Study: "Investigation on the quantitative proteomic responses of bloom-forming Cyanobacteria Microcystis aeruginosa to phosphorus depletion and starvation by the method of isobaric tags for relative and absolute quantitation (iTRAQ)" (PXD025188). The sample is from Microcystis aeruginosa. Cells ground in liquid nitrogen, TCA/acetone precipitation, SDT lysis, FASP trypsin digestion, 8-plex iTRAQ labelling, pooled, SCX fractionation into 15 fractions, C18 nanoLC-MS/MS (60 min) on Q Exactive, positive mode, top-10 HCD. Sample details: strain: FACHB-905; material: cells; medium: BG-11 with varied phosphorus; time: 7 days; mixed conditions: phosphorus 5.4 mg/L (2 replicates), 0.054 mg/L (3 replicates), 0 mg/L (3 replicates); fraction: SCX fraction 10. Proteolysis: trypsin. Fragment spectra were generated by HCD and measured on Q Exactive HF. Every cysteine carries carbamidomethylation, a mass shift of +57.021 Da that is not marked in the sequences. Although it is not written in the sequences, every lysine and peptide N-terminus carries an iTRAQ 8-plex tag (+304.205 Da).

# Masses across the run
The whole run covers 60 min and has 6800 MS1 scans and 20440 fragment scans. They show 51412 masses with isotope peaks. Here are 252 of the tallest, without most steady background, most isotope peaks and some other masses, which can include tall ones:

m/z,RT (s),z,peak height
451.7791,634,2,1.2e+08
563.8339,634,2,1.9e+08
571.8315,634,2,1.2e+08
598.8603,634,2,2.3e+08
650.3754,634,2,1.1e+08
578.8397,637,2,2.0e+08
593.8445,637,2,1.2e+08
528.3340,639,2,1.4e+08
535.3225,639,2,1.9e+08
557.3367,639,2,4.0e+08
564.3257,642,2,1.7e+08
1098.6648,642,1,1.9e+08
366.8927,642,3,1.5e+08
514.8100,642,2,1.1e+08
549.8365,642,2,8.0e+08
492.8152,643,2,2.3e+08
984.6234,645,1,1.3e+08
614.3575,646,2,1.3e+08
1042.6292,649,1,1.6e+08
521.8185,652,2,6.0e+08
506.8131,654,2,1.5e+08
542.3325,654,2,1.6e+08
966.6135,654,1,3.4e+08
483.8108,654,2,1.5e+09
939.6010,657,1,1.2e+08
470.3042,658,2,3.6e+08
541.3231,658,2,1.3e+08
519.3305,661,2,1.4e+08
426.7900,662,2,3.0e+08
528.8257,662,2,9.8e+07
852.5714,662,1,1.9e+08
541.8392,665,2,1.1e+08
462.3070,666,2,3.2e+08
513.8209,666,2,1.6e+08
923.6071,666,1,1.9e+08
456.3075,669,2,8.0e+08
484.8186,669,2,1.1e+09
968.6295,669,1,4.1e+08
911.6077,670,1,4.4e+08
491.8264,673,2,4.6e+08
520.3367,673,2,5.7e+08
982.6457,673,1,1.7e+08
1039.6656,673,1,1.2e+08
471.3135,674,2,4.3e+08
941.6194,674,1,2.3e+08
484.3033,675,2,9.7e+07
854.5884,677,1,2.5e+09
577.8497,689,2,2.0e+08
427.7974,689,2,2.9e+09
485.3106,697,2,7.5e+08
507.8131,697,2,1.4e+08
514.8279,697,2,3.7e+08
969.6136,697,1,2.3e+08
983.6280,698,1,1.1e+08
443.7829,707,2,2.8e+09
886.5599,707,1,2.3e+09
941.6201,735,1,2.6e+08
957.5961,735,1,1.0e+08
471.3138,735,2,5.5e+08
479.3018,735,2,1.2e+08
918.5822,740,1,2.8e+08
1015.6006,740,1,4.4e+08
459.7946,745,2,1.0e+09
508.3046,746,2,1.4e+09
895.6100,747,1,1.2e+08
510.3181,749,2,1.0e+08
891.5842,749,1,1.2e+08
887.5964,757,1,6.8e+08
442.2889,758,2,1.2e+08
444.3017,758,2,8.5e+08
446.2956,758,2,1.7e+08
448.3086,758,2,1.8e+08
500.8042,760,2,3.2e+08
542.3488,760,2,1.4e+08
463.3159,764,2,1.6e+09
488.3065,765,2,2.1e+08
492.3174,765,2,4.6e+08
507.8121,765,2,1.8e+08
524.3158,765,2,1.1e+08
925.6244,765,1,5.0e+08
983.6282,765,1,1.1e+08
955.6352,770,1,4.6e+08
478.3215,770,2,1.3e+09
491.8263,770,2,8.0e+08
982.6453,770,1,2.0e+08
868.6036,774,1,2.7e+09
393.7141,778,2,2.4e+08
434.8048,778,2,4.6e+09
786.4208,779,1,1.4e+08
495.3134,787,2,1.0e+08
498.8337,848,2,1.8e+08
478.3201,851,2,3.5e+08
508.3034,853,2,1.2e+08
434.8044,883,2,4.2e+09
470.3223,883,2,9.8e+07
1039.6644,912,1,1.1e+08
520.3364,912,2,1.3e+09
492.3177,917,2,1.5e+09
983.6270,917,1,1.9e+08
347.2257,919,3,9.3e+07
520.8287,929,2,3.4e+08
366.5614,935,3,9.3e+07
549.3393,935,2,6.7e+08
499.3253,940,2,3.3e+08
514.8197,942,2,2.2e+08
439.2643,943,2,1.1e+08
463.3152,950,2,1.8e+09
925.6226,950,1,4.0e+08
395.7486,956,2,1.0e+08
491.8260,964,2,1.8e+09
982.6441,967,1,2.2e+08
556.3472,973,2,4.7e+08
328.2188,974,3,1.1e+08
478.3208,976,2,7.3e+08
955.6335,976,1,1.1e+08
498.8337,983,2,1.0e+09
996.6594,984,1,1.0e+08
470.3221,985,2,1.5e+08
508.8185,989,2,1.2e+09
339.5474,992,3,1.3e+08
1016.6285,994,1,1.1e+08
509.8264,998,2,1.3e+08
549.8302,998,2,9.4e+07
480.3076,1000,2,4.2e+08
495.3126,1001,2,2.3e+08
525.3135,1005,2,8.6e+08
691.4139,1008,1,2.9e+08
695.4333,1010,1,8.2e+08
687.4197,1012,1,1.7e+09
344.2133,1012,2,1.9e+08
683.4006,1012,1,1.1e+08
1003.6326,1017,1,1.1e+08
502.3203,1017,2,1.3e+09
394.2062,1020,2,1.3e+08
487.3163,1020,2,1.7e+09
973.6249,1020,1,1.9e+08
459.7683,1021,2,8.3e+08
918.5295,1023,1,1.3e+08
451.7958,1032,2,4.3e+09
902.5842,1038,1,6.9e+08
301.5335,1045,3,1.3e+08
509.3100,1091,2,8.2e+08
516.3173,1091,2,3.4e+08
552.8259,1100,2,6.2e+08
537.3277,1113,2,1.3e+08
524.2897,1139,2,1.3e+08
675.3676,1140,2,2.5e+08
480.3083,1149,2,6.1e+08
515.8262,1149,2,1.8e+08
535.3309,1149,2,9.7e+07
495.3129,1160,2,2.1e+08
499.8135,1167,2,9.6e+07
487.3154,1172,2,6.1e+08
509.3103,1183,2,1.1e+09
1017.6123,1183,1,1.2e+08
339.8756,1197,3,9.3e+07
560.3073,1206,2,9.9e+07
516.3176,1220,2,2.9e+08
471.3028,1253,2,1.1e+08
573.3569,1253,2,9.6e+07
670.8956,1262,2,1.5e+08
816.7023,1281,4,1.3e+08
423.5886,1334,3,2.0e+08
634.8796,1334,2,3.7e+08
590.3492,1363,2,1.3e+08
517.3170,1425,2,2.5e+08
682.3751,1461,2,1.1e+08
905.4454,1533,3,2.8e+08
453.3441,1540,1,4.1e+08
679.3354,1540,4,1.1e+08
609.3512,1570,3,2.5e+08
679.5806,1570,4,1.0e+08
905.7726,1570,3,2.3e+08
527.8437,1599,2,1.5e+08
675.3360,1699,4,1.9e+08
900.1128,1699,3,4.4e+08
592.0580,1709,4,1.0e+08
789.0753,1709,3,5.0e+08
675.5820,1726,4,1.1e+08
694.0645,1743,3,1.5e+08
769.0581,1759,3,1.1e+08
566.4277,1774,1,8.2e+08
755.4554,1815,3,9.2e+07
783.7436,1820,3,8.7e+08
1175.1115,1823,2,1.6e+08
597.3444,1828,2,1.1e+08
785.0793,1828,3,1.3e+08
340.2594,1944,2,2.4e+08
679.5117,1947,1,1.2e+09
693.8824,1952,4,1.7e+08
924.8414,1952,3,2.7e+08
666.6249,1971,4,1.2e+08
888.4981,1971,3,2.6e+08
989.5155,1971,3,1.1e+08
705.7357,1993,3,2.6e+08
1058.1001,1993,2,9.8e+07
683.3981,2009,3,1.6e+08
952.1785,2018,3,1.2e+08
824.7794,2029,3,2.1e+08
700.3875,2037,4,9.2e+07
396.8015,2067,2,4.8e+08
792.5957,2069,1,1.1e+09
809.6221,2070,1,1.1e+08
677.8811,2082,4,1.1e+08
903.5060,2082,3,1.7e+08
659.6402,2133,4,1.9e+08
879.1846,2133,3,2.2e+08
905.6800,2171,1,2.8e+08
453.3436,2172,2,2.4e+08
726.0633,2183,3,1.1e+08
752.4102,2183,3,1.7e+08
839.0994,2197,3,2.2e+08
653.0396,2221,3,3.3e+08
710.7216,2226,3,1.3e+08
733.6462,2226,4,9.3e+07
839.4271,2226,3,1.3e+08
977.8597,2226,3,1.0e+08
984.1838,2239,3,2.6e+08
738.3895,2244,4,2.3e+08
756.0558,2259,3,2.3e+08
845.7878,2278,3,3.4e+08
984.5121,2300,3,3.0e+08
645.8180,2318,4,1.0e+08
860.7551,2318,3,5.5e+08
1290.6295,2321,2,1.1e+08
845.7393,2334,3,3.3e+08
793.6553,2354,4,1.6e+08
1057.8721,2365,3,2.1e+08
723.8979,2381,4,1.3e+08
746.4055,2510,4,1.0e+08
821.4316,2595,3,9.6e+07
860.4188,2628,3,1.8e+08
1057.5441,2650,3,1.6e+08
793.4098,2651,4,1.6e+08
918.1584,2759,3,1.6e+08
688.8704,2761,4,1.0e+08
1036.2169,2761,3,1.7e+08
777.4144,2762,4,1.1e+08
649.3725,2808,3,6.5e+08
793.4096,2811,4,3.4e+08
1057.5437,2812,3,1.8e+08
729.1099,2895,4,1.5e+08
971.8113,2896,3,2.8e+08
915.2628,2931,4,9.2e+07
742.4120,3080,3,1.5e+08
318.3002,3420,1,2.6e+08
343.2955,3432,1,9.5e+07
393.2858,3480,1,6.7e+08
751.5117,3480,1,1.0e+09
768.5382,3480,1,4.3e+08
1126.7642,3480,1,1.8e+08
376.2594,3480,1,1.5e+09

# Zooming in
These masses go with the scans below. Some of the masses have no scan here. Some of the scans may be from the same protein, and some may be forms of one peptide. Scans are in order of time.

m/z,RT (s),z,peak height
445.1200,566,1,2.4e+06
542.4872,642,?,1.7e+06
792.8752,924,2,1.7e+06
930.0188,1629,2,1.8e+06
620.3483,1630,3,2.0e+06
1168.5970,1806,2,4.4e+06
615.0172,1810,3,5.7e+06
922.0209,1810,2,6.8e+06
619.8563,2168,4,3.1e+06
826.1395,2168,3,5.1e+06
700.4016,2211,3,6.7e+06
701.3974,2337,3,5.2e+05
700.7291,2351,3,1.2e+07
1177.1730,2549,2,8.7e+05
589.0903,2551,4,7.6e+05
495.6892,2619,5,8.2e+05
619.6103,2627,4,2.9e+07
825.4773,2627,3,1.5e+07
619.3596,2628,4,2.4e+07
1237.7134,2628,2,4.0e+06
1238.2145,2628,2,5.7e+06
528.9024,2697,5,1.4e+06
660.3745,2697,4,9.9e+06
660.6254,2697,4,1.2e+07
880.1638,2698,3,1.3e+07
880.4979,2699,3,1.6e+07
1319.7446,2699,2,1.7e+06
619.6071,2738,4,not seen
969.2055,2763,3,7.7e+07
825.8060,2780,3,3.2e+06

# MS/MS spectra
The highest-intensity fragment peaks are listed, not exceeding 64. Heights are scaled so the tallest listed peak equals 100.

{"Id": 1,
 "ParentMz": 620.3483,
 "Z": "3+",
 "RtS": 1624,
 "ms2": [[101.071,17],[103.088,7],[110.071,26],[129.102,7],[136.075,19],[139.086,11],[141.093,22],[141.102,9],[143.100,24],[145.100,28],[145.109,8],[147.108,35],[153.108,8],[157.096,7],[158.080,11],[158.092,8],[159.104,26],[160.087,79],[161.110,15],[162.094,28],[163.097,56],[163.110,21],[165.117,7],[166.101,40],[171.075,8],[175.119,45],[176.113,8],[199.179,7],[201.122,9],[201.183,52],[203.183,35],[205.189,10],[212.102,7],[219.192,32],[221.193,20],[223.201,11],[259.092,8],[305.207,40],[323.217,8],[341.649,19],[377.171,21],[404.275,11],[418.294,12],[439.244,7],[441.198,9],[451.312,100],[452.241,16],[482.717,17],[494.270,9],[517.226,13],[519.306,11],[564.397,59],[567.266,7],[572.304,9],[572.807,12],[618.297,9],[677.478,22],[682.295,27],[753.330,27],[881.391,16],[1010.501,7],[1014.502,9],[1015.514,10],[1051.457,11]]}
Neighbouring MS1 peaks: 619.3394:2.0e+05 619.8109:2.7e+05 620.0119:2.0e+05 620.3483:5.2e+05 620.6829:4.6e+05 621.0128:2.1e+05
What it could be:
  M[Oxidation]DDAQTSLLLK: 99%
Source protein: YlqD protein (MAE_58860, B0JJ00)
Marked peaks: imm Q 101.07, intact tag 305.21, y1 451.31, b1 452.24, y2 564.40, b2 567.27, b3-CH4SO 618.30, y3 677.48, b3 682.30, b4 753.33, b5 881.39, b7-H2O 1051.46

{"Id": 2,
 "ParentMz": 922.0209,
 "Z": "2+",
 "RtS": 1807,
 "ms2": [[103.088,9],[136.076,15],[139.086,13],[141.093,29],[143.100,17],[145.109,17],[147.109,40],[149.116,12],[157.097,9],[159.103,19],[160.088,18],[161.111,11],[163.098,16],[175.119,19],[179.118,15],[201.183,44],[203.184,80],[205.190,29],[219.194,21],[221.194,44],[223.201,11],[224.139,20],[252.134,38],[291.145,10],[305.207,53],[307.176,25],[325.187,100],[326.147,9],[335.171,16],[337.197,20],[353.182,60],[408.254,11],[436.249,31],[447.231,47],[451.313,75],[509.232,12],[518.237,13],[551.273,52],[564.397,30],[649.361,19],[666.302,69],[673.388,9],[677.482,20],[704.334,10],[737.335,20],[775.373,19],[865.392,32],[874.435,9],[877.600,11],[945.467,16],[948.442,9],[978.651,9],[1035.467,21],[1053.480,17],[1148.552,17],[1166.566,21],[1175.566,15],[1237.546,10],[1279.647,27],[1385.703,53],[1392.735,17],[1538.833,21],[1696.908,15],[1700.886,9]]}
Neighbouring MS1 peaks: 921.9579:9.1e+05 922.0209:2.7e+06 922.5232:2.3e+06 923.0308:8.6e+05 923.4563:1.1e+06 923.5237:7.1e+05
Compared with scan 1, this peptide measures about 16.00 Da lighter. Shared peaks include that scan's y1, y2 and y3. Shifted by that mass: scan 1's b1 to 436.25, b2 to 551.27, b3 to 666.30, b4 to 737.34, b5 to 865.39.
What it could be:
  MDDAQTSLLLK: 99%
Source protein: YlqD protein (MAE_58860, B0JJ00)
Marked peaks: a1 408.25, b1 436.25, y1 451.31, b2 551.27, y2 564.40, b3 666.30, y3 677.48, b4 737.34, b5 865.39, y5 877.60, b6-H2O 948.44, y6 978.65, b7-H2O 1035.47, b7 1053.48, b8-H2O 1148.55, b8 1166.57, b9 1279.65, b10 1392.74

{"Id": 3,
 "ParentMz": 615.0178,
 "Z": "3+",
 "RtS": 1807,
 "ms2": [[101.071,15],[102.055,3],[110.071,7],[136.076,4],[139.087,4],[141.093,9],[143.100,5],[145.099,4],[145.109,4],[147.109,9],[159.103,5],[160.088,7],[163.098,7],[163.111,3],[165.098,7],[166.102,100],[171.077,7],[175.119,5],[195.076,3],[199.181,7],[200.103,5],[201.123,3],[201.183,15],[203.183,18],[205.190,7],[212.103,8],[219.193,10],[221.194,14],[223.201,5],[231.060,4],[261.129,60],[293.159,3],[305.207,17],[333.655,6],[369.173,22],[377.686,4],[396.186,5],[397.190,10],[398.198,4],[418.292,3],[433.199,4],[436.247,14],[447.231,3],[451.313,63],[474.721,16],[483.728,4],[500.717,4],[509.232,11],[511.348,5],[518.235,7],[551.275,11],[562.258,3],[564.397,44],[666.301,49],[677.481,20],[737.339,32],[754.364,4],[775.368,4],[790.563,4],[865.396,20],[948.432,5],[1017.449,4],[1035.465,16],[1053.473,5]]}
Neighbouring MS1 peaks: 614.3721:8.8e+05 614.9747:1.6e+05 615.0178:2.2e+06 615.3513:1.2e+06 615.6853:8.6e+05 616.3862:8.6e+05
The same neutral mass as scan 2, at another charge and at about the same time. The peaks in common include scan 2's b2, b3, b4, b5, b7, y1, y2 and y3.
What it could be:
  MDDAQTSLLLK: 99%
Source protein: YlqD protein (MAE_58860, B0JJ00)
Marked peaks: imm Q 101.07, intact tag 305.21, b1 436.25, y1 451.31, b2 551.28, y2 564.40, b3 666.30, y3 677.48, b4 737.34, y4 790.56, b5 865.40, b6-H2O 948.43, b7-H2O 1035.47, b7 1053.47

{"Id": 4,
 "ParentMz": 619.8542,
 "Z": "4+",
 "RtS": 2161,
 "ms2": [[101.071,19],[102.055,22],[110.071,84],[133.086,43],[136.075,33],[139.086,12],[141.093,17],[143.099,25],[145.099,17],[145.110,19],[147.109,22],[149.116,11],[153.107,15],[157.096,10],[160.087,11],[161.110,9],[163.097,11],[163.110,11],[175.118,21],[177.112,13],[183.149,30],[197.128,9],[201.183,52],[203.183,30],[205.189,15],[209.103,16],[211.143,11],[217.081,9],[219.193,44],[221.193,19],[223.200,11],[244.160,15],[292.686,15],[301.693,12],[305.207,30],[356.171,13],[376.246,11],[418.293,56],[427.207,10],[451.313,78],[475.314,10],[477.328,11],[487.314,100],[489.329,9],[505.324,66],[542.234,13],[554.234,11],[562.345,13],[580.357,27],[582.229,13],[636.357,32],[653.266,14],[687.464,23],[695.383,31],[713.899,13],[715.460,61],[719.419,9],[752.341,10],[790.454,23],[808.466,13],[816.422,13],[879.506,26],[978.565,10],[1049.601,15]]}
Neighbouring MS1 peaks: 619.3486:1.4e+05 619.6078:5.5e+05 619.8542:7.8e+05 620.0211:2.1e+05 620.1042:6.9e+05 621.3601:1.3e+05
What it could be:
  LSPIIQN[Deamidated]AFHAVAIDEK at M+1: 75%
  LSPIIQ[Deamidated]NAFHAVAIDEK at M+1: 10%
Source protein: T6SS Phospholipase effector Tle1-like catalytic domain-containing protein (MAE_60080, B0JJX6)
Marked peaks for the first candidate: imm Q 101.07, imm E 102.06, imm H 110.07, internal PI-CO 183.15, internal HA 209.10, internal PI 211.14, internal AFH 356.17, b1 418.29, internal AFHA 427.21, y1 451.31, a2 477.33, b2-H2O 487.31, b2 505.32, y2-H2O 562.35, y2 580.36, a4 687.46, y3 695.38, b10^2+ 713.90, b4 715.46, y4-H2O 790.45, y4 808.47, y5 879.51, y6 978.57, y7 1049.60

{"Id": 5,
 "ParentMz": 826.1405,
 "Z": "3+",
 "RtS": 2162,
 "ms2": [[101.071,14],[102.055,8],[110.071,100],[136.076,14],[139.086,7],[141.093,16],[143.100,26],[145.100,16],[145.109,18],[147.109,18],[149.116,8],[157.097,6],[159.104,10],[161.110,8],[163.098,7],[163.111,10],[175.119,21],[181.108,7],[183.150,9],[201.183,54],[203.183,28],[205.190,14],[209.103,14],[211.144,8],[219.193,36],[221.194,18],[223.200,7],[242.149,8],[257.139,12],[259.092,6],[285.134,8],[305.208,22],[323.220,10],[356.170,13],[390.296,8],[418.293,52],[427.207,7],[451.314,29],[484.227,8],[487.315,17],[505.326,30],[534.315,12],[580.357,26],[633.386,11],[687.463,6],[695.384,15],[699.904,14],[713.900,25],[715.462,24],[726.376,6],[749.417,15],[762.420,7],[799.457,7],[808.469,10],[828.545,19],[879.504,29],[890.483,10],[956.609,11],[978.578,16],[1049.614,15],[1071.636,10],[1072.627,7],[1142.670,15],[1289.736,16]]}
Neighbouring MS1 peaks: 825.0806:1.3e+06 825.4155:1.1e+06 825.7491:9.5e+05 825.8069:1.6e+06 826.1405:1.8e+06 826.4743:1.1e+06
What it could be:
  LSPIIQN[Deamidated]AFHAVAIDEK at M+1: 85%
Source protein: T6SS Phospholipase effector Tle1-like catalytic domain-containing protein (MAE_60080, B0JJX6)
Marked peaks: imm Q 101.07, imm E 102.06, imm H 110.07, internal HA-CO 181.11, internal PI-CO 183.15, internal HA 209.10, internal PI 211.14, internal IQ 242.15, internal FH-CO 257.14, internal FH 285.13, internal AFH 356.17, a1 390.30, b1 418.29, internal AFHA 427.21, y1 451.31, b2-H2O 487.32, b2 505.33, y2 580.36, a4 687.46, y3 695.38, b10^2+ 713.90, b4 715.46, b11^2+ 749.42, y4 808.47, b5 828.55, y5 879.50, b6 956.61, y6 978.58, y7 1049.61, b7 1071.64, b8 1142.67, b9 1289.74

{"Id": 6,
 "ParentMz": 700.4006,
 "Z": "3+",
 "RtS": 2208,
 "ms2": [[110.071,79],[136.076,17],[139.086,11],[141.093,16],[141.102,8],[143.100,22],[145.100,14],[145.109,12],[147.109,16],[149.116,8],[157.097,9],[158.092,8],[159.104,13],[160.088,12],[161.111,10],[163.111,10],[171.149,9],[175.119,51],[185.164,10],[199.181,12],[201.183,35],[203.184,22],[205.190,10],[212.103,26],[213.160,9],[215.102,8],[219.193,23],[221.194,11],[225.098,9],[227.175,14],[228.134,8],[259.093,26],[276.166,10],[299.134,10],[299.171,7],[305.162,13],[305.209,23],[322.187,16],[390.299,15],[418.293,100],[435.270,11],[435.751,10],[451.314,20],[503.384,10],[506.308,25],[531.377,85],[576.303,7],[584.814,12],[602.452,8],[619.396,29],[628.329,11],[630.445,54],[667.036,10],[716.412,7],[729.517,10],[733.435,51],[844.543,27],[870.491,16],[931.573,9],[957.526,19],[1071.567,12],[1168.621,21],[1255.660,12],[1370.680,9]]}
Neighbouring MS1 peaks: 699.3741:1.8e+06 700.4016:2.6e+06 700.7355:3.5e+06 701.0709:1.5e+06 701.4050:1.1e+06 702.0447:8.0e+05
What it could be:
  LLVVDSPNSHNLAIFR: 99%
Source protein: S-adenosylmethionine:tRNA ribosyltransferase-isomerase (queA, B0JJ10)
Marked peaks: imm H 110.07, y1-NH3 158.09, y1 175.12, internal LV-CO 185.16, internal PN 212.10, internal LV 213.16, internal VD 215.10, internal SH 225.10, internal NL 228.13, internal SPN 299.13, internal NLA 299.17, y2-NH3 305.16, y2 322.19, a1 390.30, b1 418.29, y3 435.27, y7^2+ 435.75, a2 503.38, y4 506.31, b2 531.38, y10-NH3^2+ 576.30, y10^2+ 584.81, a3 602.45, y5 619.40, y11^2+ 628.33, b3 630.45, y6-NH3 716.41, b4 729.52, y6 733.44, b5 844.54, y7 870.49, b6 931.57, y8 957.53, y9 1071.57, y10 1168.62, y11 1255.66, y12 1370.68

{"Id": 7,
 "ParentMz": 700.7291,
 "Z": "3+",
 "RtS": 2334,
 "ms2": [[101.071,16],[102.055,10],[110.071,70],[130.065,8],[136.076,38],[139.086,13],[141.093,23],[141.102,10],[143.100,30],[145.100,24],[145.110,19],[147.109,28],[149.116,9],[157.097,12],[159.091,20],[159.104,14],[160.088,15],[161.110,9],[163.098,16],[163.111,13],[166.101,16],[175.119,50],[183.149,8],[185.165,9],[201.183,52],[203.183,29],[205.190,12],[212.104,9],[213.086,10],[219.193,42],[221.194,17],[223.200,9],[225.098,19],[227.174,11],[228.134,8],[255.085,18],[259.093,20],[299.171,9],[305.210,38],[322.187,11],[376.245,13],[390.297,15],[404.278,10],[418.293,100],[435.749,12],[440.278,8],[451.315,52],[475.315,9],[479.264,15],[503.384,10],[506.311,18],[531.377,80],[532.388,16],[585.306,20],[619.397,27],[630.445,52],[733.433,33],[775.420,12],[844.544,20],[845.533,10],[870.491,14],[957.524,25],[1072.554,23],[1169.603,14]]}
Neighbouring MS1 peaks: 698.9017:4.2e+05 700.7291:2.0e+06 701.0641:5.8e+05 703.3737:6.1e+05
Against scan 6, this peptide measures about 0.99 Da heavier. Shared peaks include scan 6's y1, y2, y4, y5, y6, y7, y7^2+ and y8. Moved by the same mass, divided by the ion's charge: that scan's y9 to 1072.55, y10 to 1169.60, y10^2+ to 585.31.
What it could be:
  LLVVDSPN[Deamidated]SHNLAIFR: 99%
Source protein: S-adenosylmethionine:tRNA ribosyltransferase-isomerase (queA, B0JJ10)
Marked peaks: imm H 110.07, y1 175.12, internal PN[Deamidated] 213.09, internal SH 225.10, internal NL 228.13, internal NLA 299.17, intact tag 305.21, y2 322.19, a1 390.30, b1 418.29, y7^2+ 435.75, y8^2+ 479.26, a2 503.38, y4 506.31, b2 531.38, y10^2+ 585.31, y5 619.40, b3 630.45, y6 733.43, b5 844.54, y7 870.49, y8 957.52, y9 1072.55, y10 1169.60

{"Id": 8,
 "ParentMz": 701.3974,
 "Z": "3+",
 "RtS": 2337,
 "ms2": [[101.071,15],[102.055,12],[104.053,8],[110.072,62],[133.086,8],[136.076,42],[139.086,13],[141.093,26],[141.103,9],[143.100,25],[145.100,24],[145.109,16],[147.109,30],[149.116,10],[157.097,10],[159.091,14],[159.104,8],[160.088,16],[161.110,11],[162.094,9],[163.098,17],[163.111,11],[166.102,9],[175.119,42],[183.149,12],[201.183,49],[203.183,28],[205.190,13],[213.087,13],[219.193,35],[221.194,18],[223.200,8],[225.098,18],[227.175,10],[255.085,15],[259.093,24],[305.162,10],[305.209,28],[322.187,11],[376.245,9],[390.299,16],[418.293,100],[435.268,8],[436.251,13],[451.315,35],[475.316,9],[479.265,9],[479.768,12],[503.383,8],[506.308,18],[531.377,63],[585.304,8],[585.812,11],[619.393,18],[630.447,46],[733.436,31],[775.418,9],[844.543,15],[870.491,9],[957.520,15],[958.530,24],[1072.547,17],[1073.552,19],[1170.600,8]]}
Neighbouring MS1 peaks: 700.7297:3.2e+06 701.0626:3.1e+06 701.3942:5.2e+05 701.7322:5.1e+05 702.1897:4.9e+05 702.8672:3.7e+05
What it could be:
  LLVVDSPN[Deamidated]SHNLAIFR at M+2: 90%
Source protein: S-adenosylmethionine:tRNA ribosyltransferase-isomerase (queA, B0JJ10)
Marked peaks: imm H 110.07, y1 175.12, y2-NH3 305.16, intact tag 305.21, y2 322.19, a1 390.30, b1 418.29, y3 435.27, y8^2+ 479.27, y8^2+ isotope 479.77, a2 503.38, y4 506.31, b2 531.38, y10^2+ 585.30, y5 619.39, b3 630.45, y6 733.44, b5 844.54, y7 870.49, y8 957.52, y8 isotope 958.53, y9 1072.55, y9 isotope 1073.55

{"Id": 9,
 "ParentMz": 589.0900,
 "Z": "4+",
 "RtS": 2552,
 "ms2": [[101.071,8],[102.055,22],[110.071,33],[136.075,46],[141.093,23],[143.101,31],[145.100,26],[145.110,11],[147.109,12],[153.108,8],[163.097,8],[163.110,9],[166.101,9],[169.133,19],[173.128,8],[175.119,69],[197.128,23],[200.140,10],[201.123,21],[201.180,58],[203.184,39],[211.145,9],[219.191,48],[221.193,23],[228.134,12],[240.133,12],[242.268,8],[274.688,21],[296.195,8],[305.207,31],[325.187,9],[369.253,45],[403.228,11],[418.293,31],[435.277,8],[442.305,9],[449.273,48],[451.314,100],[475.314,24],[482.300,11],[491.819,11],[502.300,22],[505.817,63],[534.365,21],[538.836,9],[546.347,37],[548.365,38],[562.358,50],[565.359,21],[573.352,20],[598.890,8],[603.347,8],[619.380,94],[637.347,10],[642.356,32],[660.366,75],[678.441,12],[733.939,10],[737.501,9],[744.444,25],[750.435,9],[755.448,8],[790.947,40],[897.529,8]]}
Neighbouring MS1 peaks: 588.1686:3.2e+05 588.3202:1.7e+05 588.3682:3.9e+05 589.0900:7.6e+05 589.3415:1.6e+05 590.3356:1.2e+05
What it could be:
  LRPPELLNIDDIGTVIDR: 99%
Source protein: Uncharacterized protein (MAE_47320, B0JUV6)
Marked peaks: imm E 102.06, y1 175.12, y3 403.23, b1 418.29, b5^2+ 449.27, y4 502.30, b6^2+ 505.82, b7^2+ 562.36, y5 603.35, b8^2+ 619.38, y6-H2O 642.36, y6 660.37, b11^2+ 790.95

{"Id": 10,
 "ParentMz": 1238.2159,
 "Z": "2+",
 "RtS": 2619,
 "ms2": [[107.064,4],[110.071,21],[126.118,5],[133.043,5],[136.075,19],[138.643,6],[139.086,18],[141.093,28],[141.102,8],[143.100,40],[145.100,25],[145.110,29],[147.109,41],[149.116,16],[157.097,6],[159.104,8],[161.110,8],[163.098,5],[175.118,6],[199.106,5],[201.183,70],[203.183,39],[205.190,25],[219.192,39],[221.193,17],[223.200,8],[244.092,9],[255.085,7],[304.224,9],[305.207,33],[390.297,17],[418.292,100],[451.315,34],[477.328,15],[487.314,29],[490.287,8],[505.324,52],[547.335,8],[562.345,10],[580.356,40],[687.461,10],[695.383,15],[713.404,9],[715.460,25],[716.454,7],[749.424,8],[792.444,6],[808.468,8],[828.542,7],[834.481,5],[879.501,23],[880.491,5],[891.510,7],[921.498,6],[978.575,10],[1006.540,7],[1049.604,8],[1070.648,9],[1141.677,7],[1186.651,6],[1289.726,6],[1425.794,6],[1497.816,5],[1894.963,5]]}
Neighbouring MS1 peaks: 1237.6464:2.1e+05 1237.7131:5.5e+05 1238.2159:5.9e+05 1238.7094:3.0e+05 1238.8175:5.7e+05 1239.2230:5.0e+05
What it could be:
  LSPIIQNAFHAVAIDEK at M+1: 99%
Source protein: T6SS Phospholipase effector Tle1-like catalytic domain-containing protein (MAE_60080, B0JJX6)
Marked peaks: imm H 110.07, a1 390.30, b1 418.29, y1 451.32, a2 477.33, b2-H2O 487.31, b2 505.32, y2-H2O 562.35, y2 580.36, a4 687.46, y3 695.38, b10^2+ 713.40, b4 715.46, y4 808.47, b5 828.54, y5 879.50, y6 978.58, y7 1049.60, b7 1070.65, b8 1141.68, y8 1186.65, b10 1425.79

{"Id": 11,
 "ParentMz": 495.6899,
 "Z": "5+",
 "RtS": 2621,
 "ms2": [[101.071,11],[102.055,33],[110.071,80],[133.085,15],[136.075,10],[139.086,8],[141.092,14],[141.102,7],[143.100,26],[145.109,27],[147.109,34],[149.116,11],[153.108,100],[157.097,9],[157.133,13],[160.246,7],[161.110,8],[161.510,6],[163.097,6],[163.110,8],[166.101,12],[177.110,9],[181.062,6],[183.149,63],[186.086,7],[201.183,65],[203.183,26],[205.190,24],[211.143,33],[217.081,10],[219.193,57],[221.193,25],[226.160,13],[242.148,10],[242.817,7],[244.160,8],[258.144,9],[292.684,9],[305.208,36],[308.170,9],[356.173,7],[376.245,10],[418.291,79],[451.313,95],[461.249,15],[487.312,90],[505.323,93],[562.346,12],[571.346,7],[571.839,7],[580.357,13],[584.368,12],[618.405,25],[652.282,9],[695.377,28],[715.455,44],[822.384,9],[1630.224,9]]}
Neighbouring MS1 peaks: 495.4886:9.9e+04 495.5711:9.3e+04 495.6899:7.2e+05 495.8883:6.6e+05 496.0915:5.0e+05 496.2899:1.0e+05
What it could be:
  LSPIIQNAFHAVAIDEK: 90%
Source protein: T6SS Phospholipase effector Tle1-like catalytic domain-containing protein (MAE_60080, B0JJX6)
Marked peaks: imm E 102.06, imm H 110.07, y1^2+ 226.16, internal AVA 242.15, intact tag 305.21, internal HAV 308.17, b1 418.29, y1 451.31, b2-H2O 487.31, b2 505.32, y2-H2O 562.35, y2 580.36, b3-H2O 584.37, y3 695.38, b4 715.46

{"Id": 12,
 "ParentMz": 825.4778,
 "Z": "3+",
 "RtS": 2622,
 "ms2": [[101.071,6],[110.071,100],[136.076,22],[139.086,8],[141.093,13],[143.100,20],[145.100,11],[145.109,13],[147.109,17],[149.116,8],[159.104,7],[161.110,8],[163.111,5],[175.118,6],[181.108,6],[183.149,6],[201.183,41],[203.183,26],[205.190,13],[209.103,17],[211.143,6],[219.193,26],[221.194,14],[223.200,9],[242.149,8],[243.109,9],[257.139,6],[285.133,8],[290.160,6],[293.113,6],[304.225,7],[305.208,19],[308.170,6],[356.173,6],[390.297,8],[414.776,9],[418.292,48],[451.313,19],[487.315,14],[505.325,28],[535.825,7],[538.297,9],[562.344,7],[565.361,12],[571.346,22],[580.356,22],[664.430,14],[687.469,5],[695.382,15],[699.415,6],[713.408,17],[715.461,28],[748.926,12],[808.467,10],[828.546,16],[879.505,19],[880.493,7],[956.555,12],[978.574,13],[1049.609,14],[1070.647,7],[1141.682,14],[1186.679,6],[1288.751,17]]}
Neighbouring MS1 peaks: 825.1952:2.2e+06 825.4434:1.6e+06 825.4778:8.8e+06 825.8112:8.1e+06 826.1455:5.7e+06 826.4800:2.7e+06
The same neutral mass as scan 11, in a different charge state and at about the same time. The peaks in common include that scan's b1, b2, b4, y1, y2 and y3.
What it could be:
  LSPIIQNAFHAVAIDEK: 99%
Source protein: T6SS Phospholipase effector Tle1-like catalytic domain-containing protein (MAE_60080, B0JJX6)
Marked peaks: imm Q 101.07, imm H 110.07, internal HA-CO 181.11, internal PI-CO 183.15, internal HA 209.10, internal PI 211.14, internal IQ 242.15, internal QN 243.11, internal FH-CO 257.14, internal FH 285.13, intact tag 305.21, internal HAV 308.17, internal AFH 356.17, a1 390.30, b1 418.29, y1 451.31, b2-H2O 487.32, b2 505.33, y2-H2O 562.34, y2 580.36, a4 687.47, y3 695.38, b10^2+ 713.41, b4 715.46, b11^2+ 748.93, y4 808.47, b5 828.55, y5 879.51, y6 978.57, y7 1049.61, b7 1070.65, b8 1141.68, b9 1288.75

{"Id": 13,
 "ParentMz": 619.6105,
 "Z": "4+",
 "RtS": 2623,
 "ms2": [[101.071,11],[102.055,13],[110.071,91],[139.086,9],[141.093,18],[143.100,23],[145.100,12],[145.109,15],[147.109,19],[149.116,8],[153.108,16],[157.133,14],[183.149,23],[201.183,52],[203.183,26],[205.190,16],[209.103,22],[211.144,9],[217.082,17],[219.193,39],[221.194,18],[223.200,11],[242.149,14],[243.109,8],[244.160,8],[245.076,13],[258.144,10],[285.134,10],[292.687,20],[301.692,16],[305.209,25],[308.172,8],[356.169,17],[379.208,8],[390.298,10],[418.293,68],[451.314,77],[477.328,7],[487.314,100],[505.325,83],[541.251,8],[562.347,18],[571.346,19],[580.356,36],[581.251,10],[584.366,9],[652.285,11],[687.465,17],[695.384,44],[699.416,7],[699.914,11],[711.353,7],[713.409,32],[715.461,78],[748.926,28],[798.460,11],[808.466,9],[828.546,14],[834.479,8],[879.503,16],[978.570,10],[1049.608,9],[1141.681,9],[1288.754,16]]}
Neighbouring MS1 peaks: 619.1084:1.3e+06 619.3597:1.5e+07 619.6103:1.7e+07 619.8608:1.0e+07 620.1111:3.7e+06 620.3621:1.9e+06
What it could be:
  LSPIIQNAFHAVAIDEK at M+1: 99%
Source protein: T6SS Phospholipase effector Tle1-like catalytic domain-containing protein (MAE_60080, B0JJX6)
Marked peaks: imm Q 101.07, imm E 102.06, imm H 110.07, internal PI-CO 183.15, internal HA 209.10, internal PI 211.14, internal DE-CO 217.08, internal IQ 242.15, internal QN 243.11, internal DE 245.08, internal FH 285.13, intact tag 305.21, internal HAV 308.17, internal AFH 356.17, internal HAVA 379.21, a1 390.30, b1 418.29, y1 451.31, a2 477.33, b2-H2O 487.31, b2 505.33, y2-H2O 562.35, y2 580.36, b3-H2O 584.37, a4 687.47, y3 695.38, b10^2+ 713.41, b4 715.46, b11^2+ 748.93, b12^2+ 798.46, y4 808.47, b5 828.55, y5 879.50, y6 978.57, y7 1049.61, b8 1141.68, b9 1288.75

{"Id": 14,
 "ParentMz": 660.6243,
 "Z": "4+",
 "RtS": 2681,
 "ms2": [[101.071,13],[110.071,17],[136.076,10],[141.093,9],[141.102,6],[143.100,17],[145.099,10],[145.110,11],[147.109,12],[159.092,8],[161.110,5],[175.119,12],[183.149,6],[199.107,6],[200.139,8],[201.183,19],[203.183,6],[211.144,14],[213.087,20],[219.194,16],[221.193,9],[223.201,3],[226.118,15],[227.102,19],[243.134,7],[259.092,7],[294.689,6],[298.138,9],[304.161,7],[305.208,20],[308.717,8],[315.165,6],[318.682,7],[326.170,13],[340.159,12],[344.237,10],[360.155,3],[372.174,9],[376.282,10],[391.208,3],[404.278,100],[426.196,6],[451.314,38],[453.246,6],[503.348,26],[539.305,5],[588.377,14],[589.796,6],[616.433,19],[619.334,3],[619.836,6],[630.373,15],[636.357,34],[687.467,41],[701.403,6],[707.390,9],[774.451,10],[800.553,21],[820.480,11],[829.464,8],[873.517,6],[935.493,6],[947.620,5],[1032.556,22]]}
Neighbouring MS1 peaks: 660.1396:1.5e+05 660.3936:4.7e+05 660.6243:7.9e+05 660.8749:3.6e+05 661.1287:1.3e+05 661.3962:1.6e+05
What it could be:
  VPEAQPQNILEEIVWHK at M+1: 90%
  VPEAQPQN[Deamidated]ILEEIVWHK: 5%
Source protein: Indole-3-glycerol phosphate synthase (trpC, B0JTM2)
Marked peaks for the first candidate: imm Q 101.07, imm H 110.07, imm W 159.09, y2^2+ 294.69, internal PEA 298.14, intact tag 305.21, internal PQN 340.16, internal LEE 372.17, a1 376.28, b1 404.28, internal PEAQ 426.20, y1 451.31, y2 588.38, b3 630.37, b4 701.40, y3 774.45, b5 829.46, y4 873.52

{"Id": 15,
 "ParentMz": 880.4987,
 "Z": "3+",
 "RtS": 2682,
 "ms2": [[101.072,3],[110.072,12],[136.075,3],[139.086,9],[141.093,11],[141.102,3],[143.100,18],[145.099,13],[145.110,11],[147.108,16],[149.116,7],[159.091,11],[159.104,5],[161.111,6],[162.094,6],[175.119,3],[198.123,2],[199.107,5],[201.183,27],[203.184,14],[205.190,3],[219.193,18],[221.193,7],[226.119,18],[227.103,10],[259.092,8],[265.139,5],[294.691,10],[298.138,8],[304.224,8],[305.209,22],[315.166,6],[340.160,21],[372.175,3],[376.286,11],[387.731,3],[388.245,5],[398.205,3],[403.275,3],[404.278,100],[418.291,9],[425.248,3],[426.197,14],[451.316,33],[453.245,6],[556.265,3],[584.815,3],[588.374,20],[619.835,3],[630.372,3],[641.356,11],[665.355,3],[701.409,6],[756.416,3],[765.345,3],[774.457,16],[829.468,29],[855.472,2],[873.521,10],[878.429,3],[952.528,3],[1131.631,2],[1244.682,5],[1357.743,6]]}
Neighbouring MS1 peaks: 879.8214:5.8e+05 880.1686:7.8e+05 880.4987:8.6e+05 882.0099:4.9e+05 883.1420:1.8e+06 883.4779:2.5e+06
What it could be:
  VPEAQPQNILEEIVWHK at M+1: 99%
Source protein: Indole-3-glycerol phosphate synthase (trpC, B0JTM2)
Marked peaks: imm Q 101.07, imm H 110.07, imm W 159.09, internal QP-CO 198.12, internal PE-CO 199.11, internal QP 226.12, internal PE 227.10, internal EE 259.09, y2^2+ 294.69, internal PEA 298.14, intact tag 305.21, internal PQN 340.16, internal LEE 372.18, a1 376.29, y3^2+ 387.73, b1 404.28, internal PEAQ 426.20, y1 451.32, internal PQNI 453.25, y2 588.37, b3 630.37, b4 701.41, y3 774.46, b5 829.47, y4 873.52, y7 1244.68

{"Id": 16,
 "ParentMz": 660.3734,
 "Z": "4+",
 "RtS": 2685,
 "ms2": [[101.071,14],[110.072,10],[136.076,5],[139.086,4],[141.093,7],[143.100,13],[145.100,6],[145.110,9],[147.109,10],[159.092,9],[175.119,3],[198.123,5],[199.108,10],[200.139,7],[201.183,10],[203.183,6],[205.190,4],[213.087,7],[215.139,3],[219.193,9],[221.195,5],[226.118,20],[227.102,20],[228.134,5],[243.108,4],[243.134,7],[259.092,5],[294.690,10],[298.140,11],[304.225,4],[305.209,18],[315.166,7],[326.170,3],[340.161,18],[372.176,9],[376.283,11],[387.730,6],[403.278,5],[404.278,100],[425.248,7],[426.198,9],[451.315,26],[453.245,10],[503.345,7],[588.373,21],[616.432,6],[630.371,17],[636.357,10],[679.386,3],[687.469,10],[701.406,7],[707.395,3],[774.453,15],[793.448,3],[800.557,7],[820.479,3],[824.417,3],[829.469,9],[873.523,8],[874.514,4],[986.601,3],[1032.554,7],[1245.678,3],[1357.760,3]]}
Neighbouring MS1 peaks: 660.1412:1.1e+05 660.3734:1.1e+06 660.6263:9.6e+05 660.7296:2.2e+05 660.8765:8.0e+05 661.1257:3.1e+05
What it could be:
  VPEAQPQNILEEIVWHK: 99%
Source protein: Indole-3-glycerol phosphate synthase (trpC, B0JTM2)
Marked peaks: imm Q 101.07, imm H 110.07, imm W 159.09, internal QP-CO 198.12, internal PE-CO 199.11, internal NI-CO 200.14, internal LE-CO 215.14, internal QP 226.12, internal PE 227.10, internal NI 228.13, internal QN 243.11, internal LE 243.13, internal EE 259.09, y2^2+ 294.69, internal PEA 298.14, intact tag 305.21, internal PQN 340.16, internal LEE 372.18, a1 376.28, y3^2+ 387.73, b1 404.28, internal PEAQ 426.20, y1 451.32, internal PQNI 453.25, y2 588.37, b3 630.37, y8^2+ 679.39, b4 701.41, y3 774.45, b5 829.47, y4 873.52, y5 986.60, y8 1357.76

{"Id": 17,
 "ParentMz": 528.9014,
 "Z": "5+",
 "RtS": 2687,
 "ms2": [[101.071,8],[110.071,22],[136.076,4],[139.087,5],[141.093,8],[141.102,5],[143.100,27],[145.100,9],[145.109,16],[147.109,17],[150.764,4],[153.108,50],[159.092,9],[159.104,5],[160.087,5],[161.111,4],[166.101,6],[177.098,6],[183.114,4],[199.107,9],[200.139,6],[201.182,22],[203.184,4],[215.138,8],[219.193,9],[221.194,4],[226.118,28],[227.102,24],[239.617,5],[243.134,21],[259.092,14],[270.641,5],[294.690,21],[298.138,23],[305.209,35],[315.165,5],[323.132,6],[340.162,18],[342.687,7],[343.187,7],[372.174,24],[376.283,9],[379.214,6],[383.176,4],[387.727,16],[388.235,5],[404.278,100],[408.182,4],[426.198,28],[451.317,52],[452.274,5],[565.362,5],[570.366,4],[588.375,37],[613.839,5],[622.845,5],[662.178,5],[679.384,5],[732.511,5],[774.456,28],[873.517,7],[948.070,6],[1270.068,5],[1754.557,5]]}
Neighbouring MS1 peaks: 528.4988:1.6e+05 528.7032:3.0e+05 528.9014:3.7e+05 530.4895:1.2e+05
What it could be:
  VPEAQPQNILEEIVWHK at M+2: 80%
  VPEAQPQN[Deamidated]ILEEIVWHK at M+1: 5%
Source protein: Indole-3-glycerol phosphate synthase (trpC, B0JTM2)
Marked peaks for the first candidate: imm Q 101.07, imm H 110.07, imm W 159.09, y2^2+ 294.69, internal PEA 298.14, intact tag 305.21, internal PQN 340.16, internal LEE 372.17, a1 376.28, y3-NH3^2+ 379.21, y3^2+ 387.73, b1 404.28, internal PEAQ 426.20, y1 451.32, y2-H2O 570.37, y2 588.38, y7-H2O^2+ 613.84, y7^2+ 622.85, y8^2+ 679.38, y3 774.46, y4 873.52

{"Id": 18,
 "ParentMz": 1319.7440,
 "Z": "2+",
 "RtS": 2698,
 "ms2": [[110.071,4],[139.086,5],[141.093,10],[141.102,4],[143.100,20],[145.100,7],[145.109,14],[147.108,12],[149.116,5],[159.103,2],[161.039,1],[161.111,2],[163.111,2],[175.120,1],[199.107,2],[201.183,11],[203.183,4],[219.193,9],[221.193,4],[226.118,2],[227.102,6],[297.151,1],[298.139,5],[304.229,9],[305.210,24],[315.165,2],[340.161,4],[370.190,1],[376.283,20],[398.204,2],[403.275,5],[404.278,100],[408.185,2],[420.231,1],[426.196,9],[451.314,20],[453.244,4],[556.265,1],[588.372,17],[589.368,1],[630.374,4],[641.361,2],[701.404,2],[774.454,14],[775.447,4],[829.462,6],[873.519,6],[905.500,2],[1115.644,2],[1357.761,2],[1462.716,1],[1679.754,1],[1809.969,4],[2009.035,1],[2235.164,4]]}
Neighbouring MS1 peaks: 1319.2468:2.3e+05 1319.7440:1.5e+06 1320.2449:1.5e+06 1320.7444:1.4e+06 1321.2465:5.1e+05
Same neutral mass as scan 16, at another charge and at about the same time. The peaks in common include that scan's b3, b4, b5, y1, y2, y3, y4 and y8.
What it could be:
  VPEAQPQNILEEIVWHK: 99%
Source protein: Indole-3-glycerol phosphate synthase (trpC, B0JTM2)
Marked peaks: imm H 110.07, internal PE-CO 199.11, internal QP 226.12, internal PE 227.10, internal AQP 297.15, internal PEA 298.14, intact tag 305.21, internal PQN 340.16, a1 376.28, b1 404.28, internal PEAQ 426.20, y1 451.31, internal PQNI 453.24, y2 588.37, b3 630.37, b4 701.40, y3 774.45, b5 829.46, y4 873.52, y12^2+ 905.50, y6 1115.64, y8 1357.76, y12 1809.97, y16 2235.16

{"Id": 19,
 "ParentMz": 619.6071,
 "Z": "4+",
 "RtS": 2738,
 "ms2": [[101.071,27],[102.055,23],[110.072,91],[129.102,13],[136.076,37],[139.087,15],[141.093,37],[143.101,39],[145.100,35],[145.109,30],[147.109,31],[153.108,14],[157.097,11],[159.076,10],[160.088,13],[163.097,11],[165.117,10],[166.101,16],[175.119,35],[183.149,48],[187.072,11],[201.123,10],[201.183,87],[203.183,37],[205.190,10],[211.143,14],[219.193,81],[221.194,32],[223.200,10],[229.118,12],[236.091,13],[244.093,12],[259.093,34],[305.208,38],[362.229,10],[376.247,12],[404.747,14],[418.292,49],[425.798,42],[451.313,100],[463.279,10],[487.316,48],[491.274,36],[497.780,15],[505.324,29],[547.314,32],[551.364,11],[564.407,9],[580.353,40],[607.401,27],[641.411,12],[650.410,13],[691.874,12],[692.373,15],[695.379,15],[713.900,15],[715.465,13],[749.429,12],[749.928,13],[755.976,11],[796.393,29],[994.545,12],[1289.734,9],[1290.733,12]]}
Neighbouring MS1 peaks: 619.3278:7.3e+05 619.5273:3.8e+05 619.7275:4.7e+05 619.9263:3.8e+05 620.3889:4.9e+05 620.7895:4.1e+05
Against scan 11, this peptide measures about 0.99 Da heavier. Shared peaks include that scan's b1, b2, b4, y1, y2 and y3.
What it could be:
  LSPIIQN[Deamidated]AFHAVAIDEK: 65%
  LSPIIQ[Deamidated]NAFHAVAIDEK: 30%
Source protein: T6SS Phospholipase effector Tle1-like catalytic domain-containing protein (MAE_60080, B0JJX6)
Marked peaks for the first candidate: imm Q 101.07, imm E 102.06, imm H 110.07, intact tag 305.21, y4^2+ 404.75, b1 418.29, y1 451.31, b2-H2O 487.32, b2 505.32, y2 580.35, y3 695.38, b10^2+ 713.90, b4 715.47, b11^2+ 749.43, b11^2+ isotope 749.93, b9 1289.73, b9 isotope 1290.73

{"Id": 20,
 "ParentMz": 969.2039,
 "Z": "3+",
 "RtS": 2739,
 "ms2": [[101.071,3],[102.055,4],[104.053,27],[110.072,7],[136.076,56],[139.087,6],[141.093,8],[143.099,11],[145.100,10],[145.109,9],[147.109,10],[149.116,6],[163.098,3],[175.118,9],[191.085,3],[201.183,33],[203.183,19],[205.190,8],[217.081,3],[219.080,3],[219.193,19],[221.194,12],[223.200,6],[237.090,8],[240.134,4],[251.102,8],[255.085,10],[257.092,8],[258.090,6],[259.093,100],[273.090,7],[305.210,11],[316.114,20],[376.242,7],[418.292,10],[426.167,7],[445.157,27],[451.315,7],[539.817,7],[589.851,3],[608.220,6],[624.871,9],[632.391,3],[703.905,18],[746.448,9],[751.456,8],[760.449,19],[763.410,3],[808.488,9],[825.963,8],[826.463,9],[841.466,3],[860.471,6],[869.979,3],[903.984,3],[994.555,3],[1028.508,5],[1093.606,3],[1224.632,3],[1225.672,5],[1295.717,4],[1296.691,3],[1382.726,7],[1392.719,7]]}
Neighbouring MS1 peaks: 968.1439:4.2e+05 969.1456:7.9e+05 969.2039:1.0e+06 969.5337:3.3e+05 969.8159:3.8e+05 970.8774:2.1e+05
What it could be:
  AINKVESYPAAVYQAAMTTLR: 90%
Source protein: Erthyrocyte band 7 integral membrane protein (MAE_46250, B0JUJ9)
Marked peaks: imm Q 101.07, imm E 102.06, imm M 104.05, imm Y 136.08, y1 175.12, intact tag 305.21, b1 376.24, b6^2+ 632.39, y7 763.41, y11 1224.63, y13 1392.72

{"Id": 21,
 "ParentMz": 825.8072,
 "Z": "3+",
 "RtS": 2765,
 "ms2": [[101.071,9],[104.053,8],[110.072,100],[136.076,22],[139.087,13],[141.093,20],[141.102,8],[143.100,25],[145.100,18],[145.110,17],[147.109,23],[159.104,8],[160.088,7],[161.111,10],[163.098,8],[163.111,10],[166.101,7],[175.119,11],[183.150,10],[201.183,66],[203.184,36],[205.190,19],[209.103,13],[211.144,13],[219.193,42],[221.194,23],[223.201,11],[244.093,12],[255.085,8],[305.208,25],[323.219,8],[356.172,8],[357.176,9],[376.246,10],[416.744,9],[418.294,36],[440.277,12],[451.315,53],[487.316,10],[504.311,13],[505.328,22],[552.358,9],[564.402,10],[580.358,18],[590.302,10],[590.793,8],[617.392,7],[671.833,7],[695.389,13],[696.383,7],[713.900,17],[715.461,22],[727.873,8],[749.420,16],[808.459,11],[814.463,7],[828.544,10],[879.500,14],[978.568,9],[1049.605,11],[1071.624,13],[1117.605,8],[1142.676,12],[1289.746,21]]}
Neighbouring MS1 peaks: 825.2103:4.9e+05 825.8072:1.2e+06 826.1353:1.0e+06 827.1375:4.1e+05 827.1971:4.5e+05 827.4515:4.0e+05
Compared with scan 11, the neutral mass is about 0.99 Da heavier. Shared peaks include that scan's b1, b2, b4, y1, y2 and y3.
What it could be:
  LSPIIQN[Deamidated]AFHAVAIDEK: 70%
  LSPIIQ[Deamidated]NAFHAVAIDEK: 25%
Source protein: T6SS Phospholipase effector Tle1-like catalytic domain-containing protein (MAE_60080, B0JJX6)
Marked peaks for the first candidate: imm Q 101.07, imm H 110.07, intact tag 305.21, internal AFH 356.17, internal IQN[Deamidated] 357.18, b1 418.29, y1 451.32, b2-H2O 487.32, b2 505.33, y2 580.36, y3 695.39, b10^2+ 713.90, b4 715.46, b11^2+ 749.42, y4 808.46, b5 828.54, y5 879.50, y6 978.57, y7 1049.61, b7 1071.62, b8 1142.68, b9 1289.75

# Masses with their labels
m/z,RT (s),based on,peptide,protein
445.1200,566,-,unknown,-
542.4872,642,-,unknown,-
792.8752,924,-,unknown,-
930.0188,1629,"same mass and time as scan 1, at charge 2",M[Oxidation]DDAQTSLLLK,YlqD protein (B0JJ00)
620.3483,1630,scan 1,M[Oxidation]DDAQTSLLLK,YlqD protein (B0JJ00)
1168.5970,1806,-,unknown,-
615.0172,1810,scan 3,MDDAQTSLLLK,YlqD protein (B0JJ00)
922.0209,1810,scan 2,MDDAQTSLLLK,YlqD protein (B0JJ00)
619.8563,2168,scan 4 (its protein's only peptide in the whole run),LSPIIQN[Deamidated]AFHAVAIDEK at M+1 (uncertain),T6SS Phospholipase effector Tle1-like catalytic domain-containing protein (B0JJX6) (rests on one peptide)
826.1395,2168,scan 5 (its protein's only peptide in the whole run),LSPIIQN[Deamidated]AFHAVAIDEK at M+1,T6SS Phospholipase effector Tle1-like catalytic domain-containing protein (B0JJX6) (rests on one peptide)
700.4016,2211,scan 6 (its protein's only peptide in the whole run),LLVVDSPNSHNLAIFR,queA (rests on one peptide)
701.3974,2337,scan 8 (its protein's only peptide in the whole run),LLVVDSPN[Deamidated]SHNLAIFR at M+2,queA (rests on one peptide)
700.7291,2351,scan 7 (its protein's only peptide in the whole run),LLVVDSPN[Deamidated]SHNLAIFR,queA (rests on one peptide)
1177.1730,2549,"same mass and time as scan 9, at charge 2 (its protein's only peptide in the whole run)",LRPPELLNIDDIGTVIDR,Uncharacterized protein (B0JUV6) (rests on one peptide)
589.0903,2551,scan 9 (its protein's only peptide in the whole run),LRPPELLNIDDIGTVIDR,Uncharacterized protein (B0JUV6) (rests on one peptide)
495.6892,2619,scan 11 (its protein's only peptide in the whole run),LSPIIQNAFHAVAIDEK,T6SS Phospholipase effector Tle1-like catalytic domain-containing protein (B0JJX6) (rests on one peptide)
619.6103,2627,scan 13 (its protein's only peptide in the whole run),LSPIIQNAFHAVAIDEK at M+1,T6SS Phospholipase effector Tle1-like catalytic domain-containing protein (B0JJX6) (rests on one peptide)
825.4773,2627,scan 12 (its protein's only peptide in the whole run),LSPIIQNAFHAVAIDEK,T6SS Phospholipase effector Tle1-like catalytic domain-containing protein (B0JJX6) (rests on one peptide)
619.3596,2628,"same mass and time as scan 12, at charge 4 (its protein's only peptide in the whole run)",LSPIIQNAFHAVAIDEK,T6SS Phospholipase effector Tle1-like catalytic domain-containing protein (B0JJX6) (rests on one peptide)
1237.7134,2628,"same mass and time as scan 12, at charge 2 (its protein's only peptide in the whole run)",LSPIIQNAFHAVAIDEK,T6SS Phospholipase effector Tle1-like catalytic domain-containing protein (B0JJX6) (rests on one peptide)
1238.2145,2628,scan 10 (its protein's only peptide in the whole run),LSPIIQNAFHAVAIDEK at M+1,T6SS Phospholipase effector Tle1-like catalytic domain-containing protein (B0JJX6) (rests on one peptide)
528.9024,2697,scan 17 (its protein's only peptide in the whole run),VPEAQPQNILEEIVWHK at M+2 (uncertain),trpC (rests on one peptide)
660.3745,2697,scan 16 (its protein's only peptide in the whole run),VPEAQPQNILEEIVWHK,trpC (rests on one peptide)
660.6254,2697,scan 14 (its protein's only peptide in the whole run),VPEAQPQNILEEIVWHK at M+1,trpC (rests on one peptide)
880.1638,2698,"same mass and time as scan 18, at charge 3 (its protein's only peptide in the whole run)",VPEAQPQNILEEIVWHK,trpC (rests on one peptide)
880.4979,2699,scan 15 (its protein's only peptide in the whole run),VPEAQPQNILEEIVWHK at M+1,trpC (rests on one peptide)
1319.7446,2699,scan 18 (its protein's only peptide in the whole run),VPEAQPQNILEEIVWHK,trpC (rests on one peptide)
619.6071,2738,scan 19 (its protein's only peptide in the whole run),LSPIIQN[Deamidated]AFHAVAIDEK (site uncertain),T6SS Phospholipase effector Tle1-like catalytic domain-containing protein (B0JJX6) (rests on one peptide)
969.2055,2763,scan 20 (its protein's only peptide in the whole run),AINKVESYPAAVYQAAMTTLR,Erthyrocyte band 7 integral membrane protein (B0JUJ9) (rests on one peptide)
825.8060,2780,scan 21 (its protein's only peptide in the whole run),LSPIIQN[Deamidated]AFHAVAIDEK (site uncertain),T6SS Phospholipase effector Tle1-like catalytic domain-containing protein (B0JJX6) (rests on one peptide)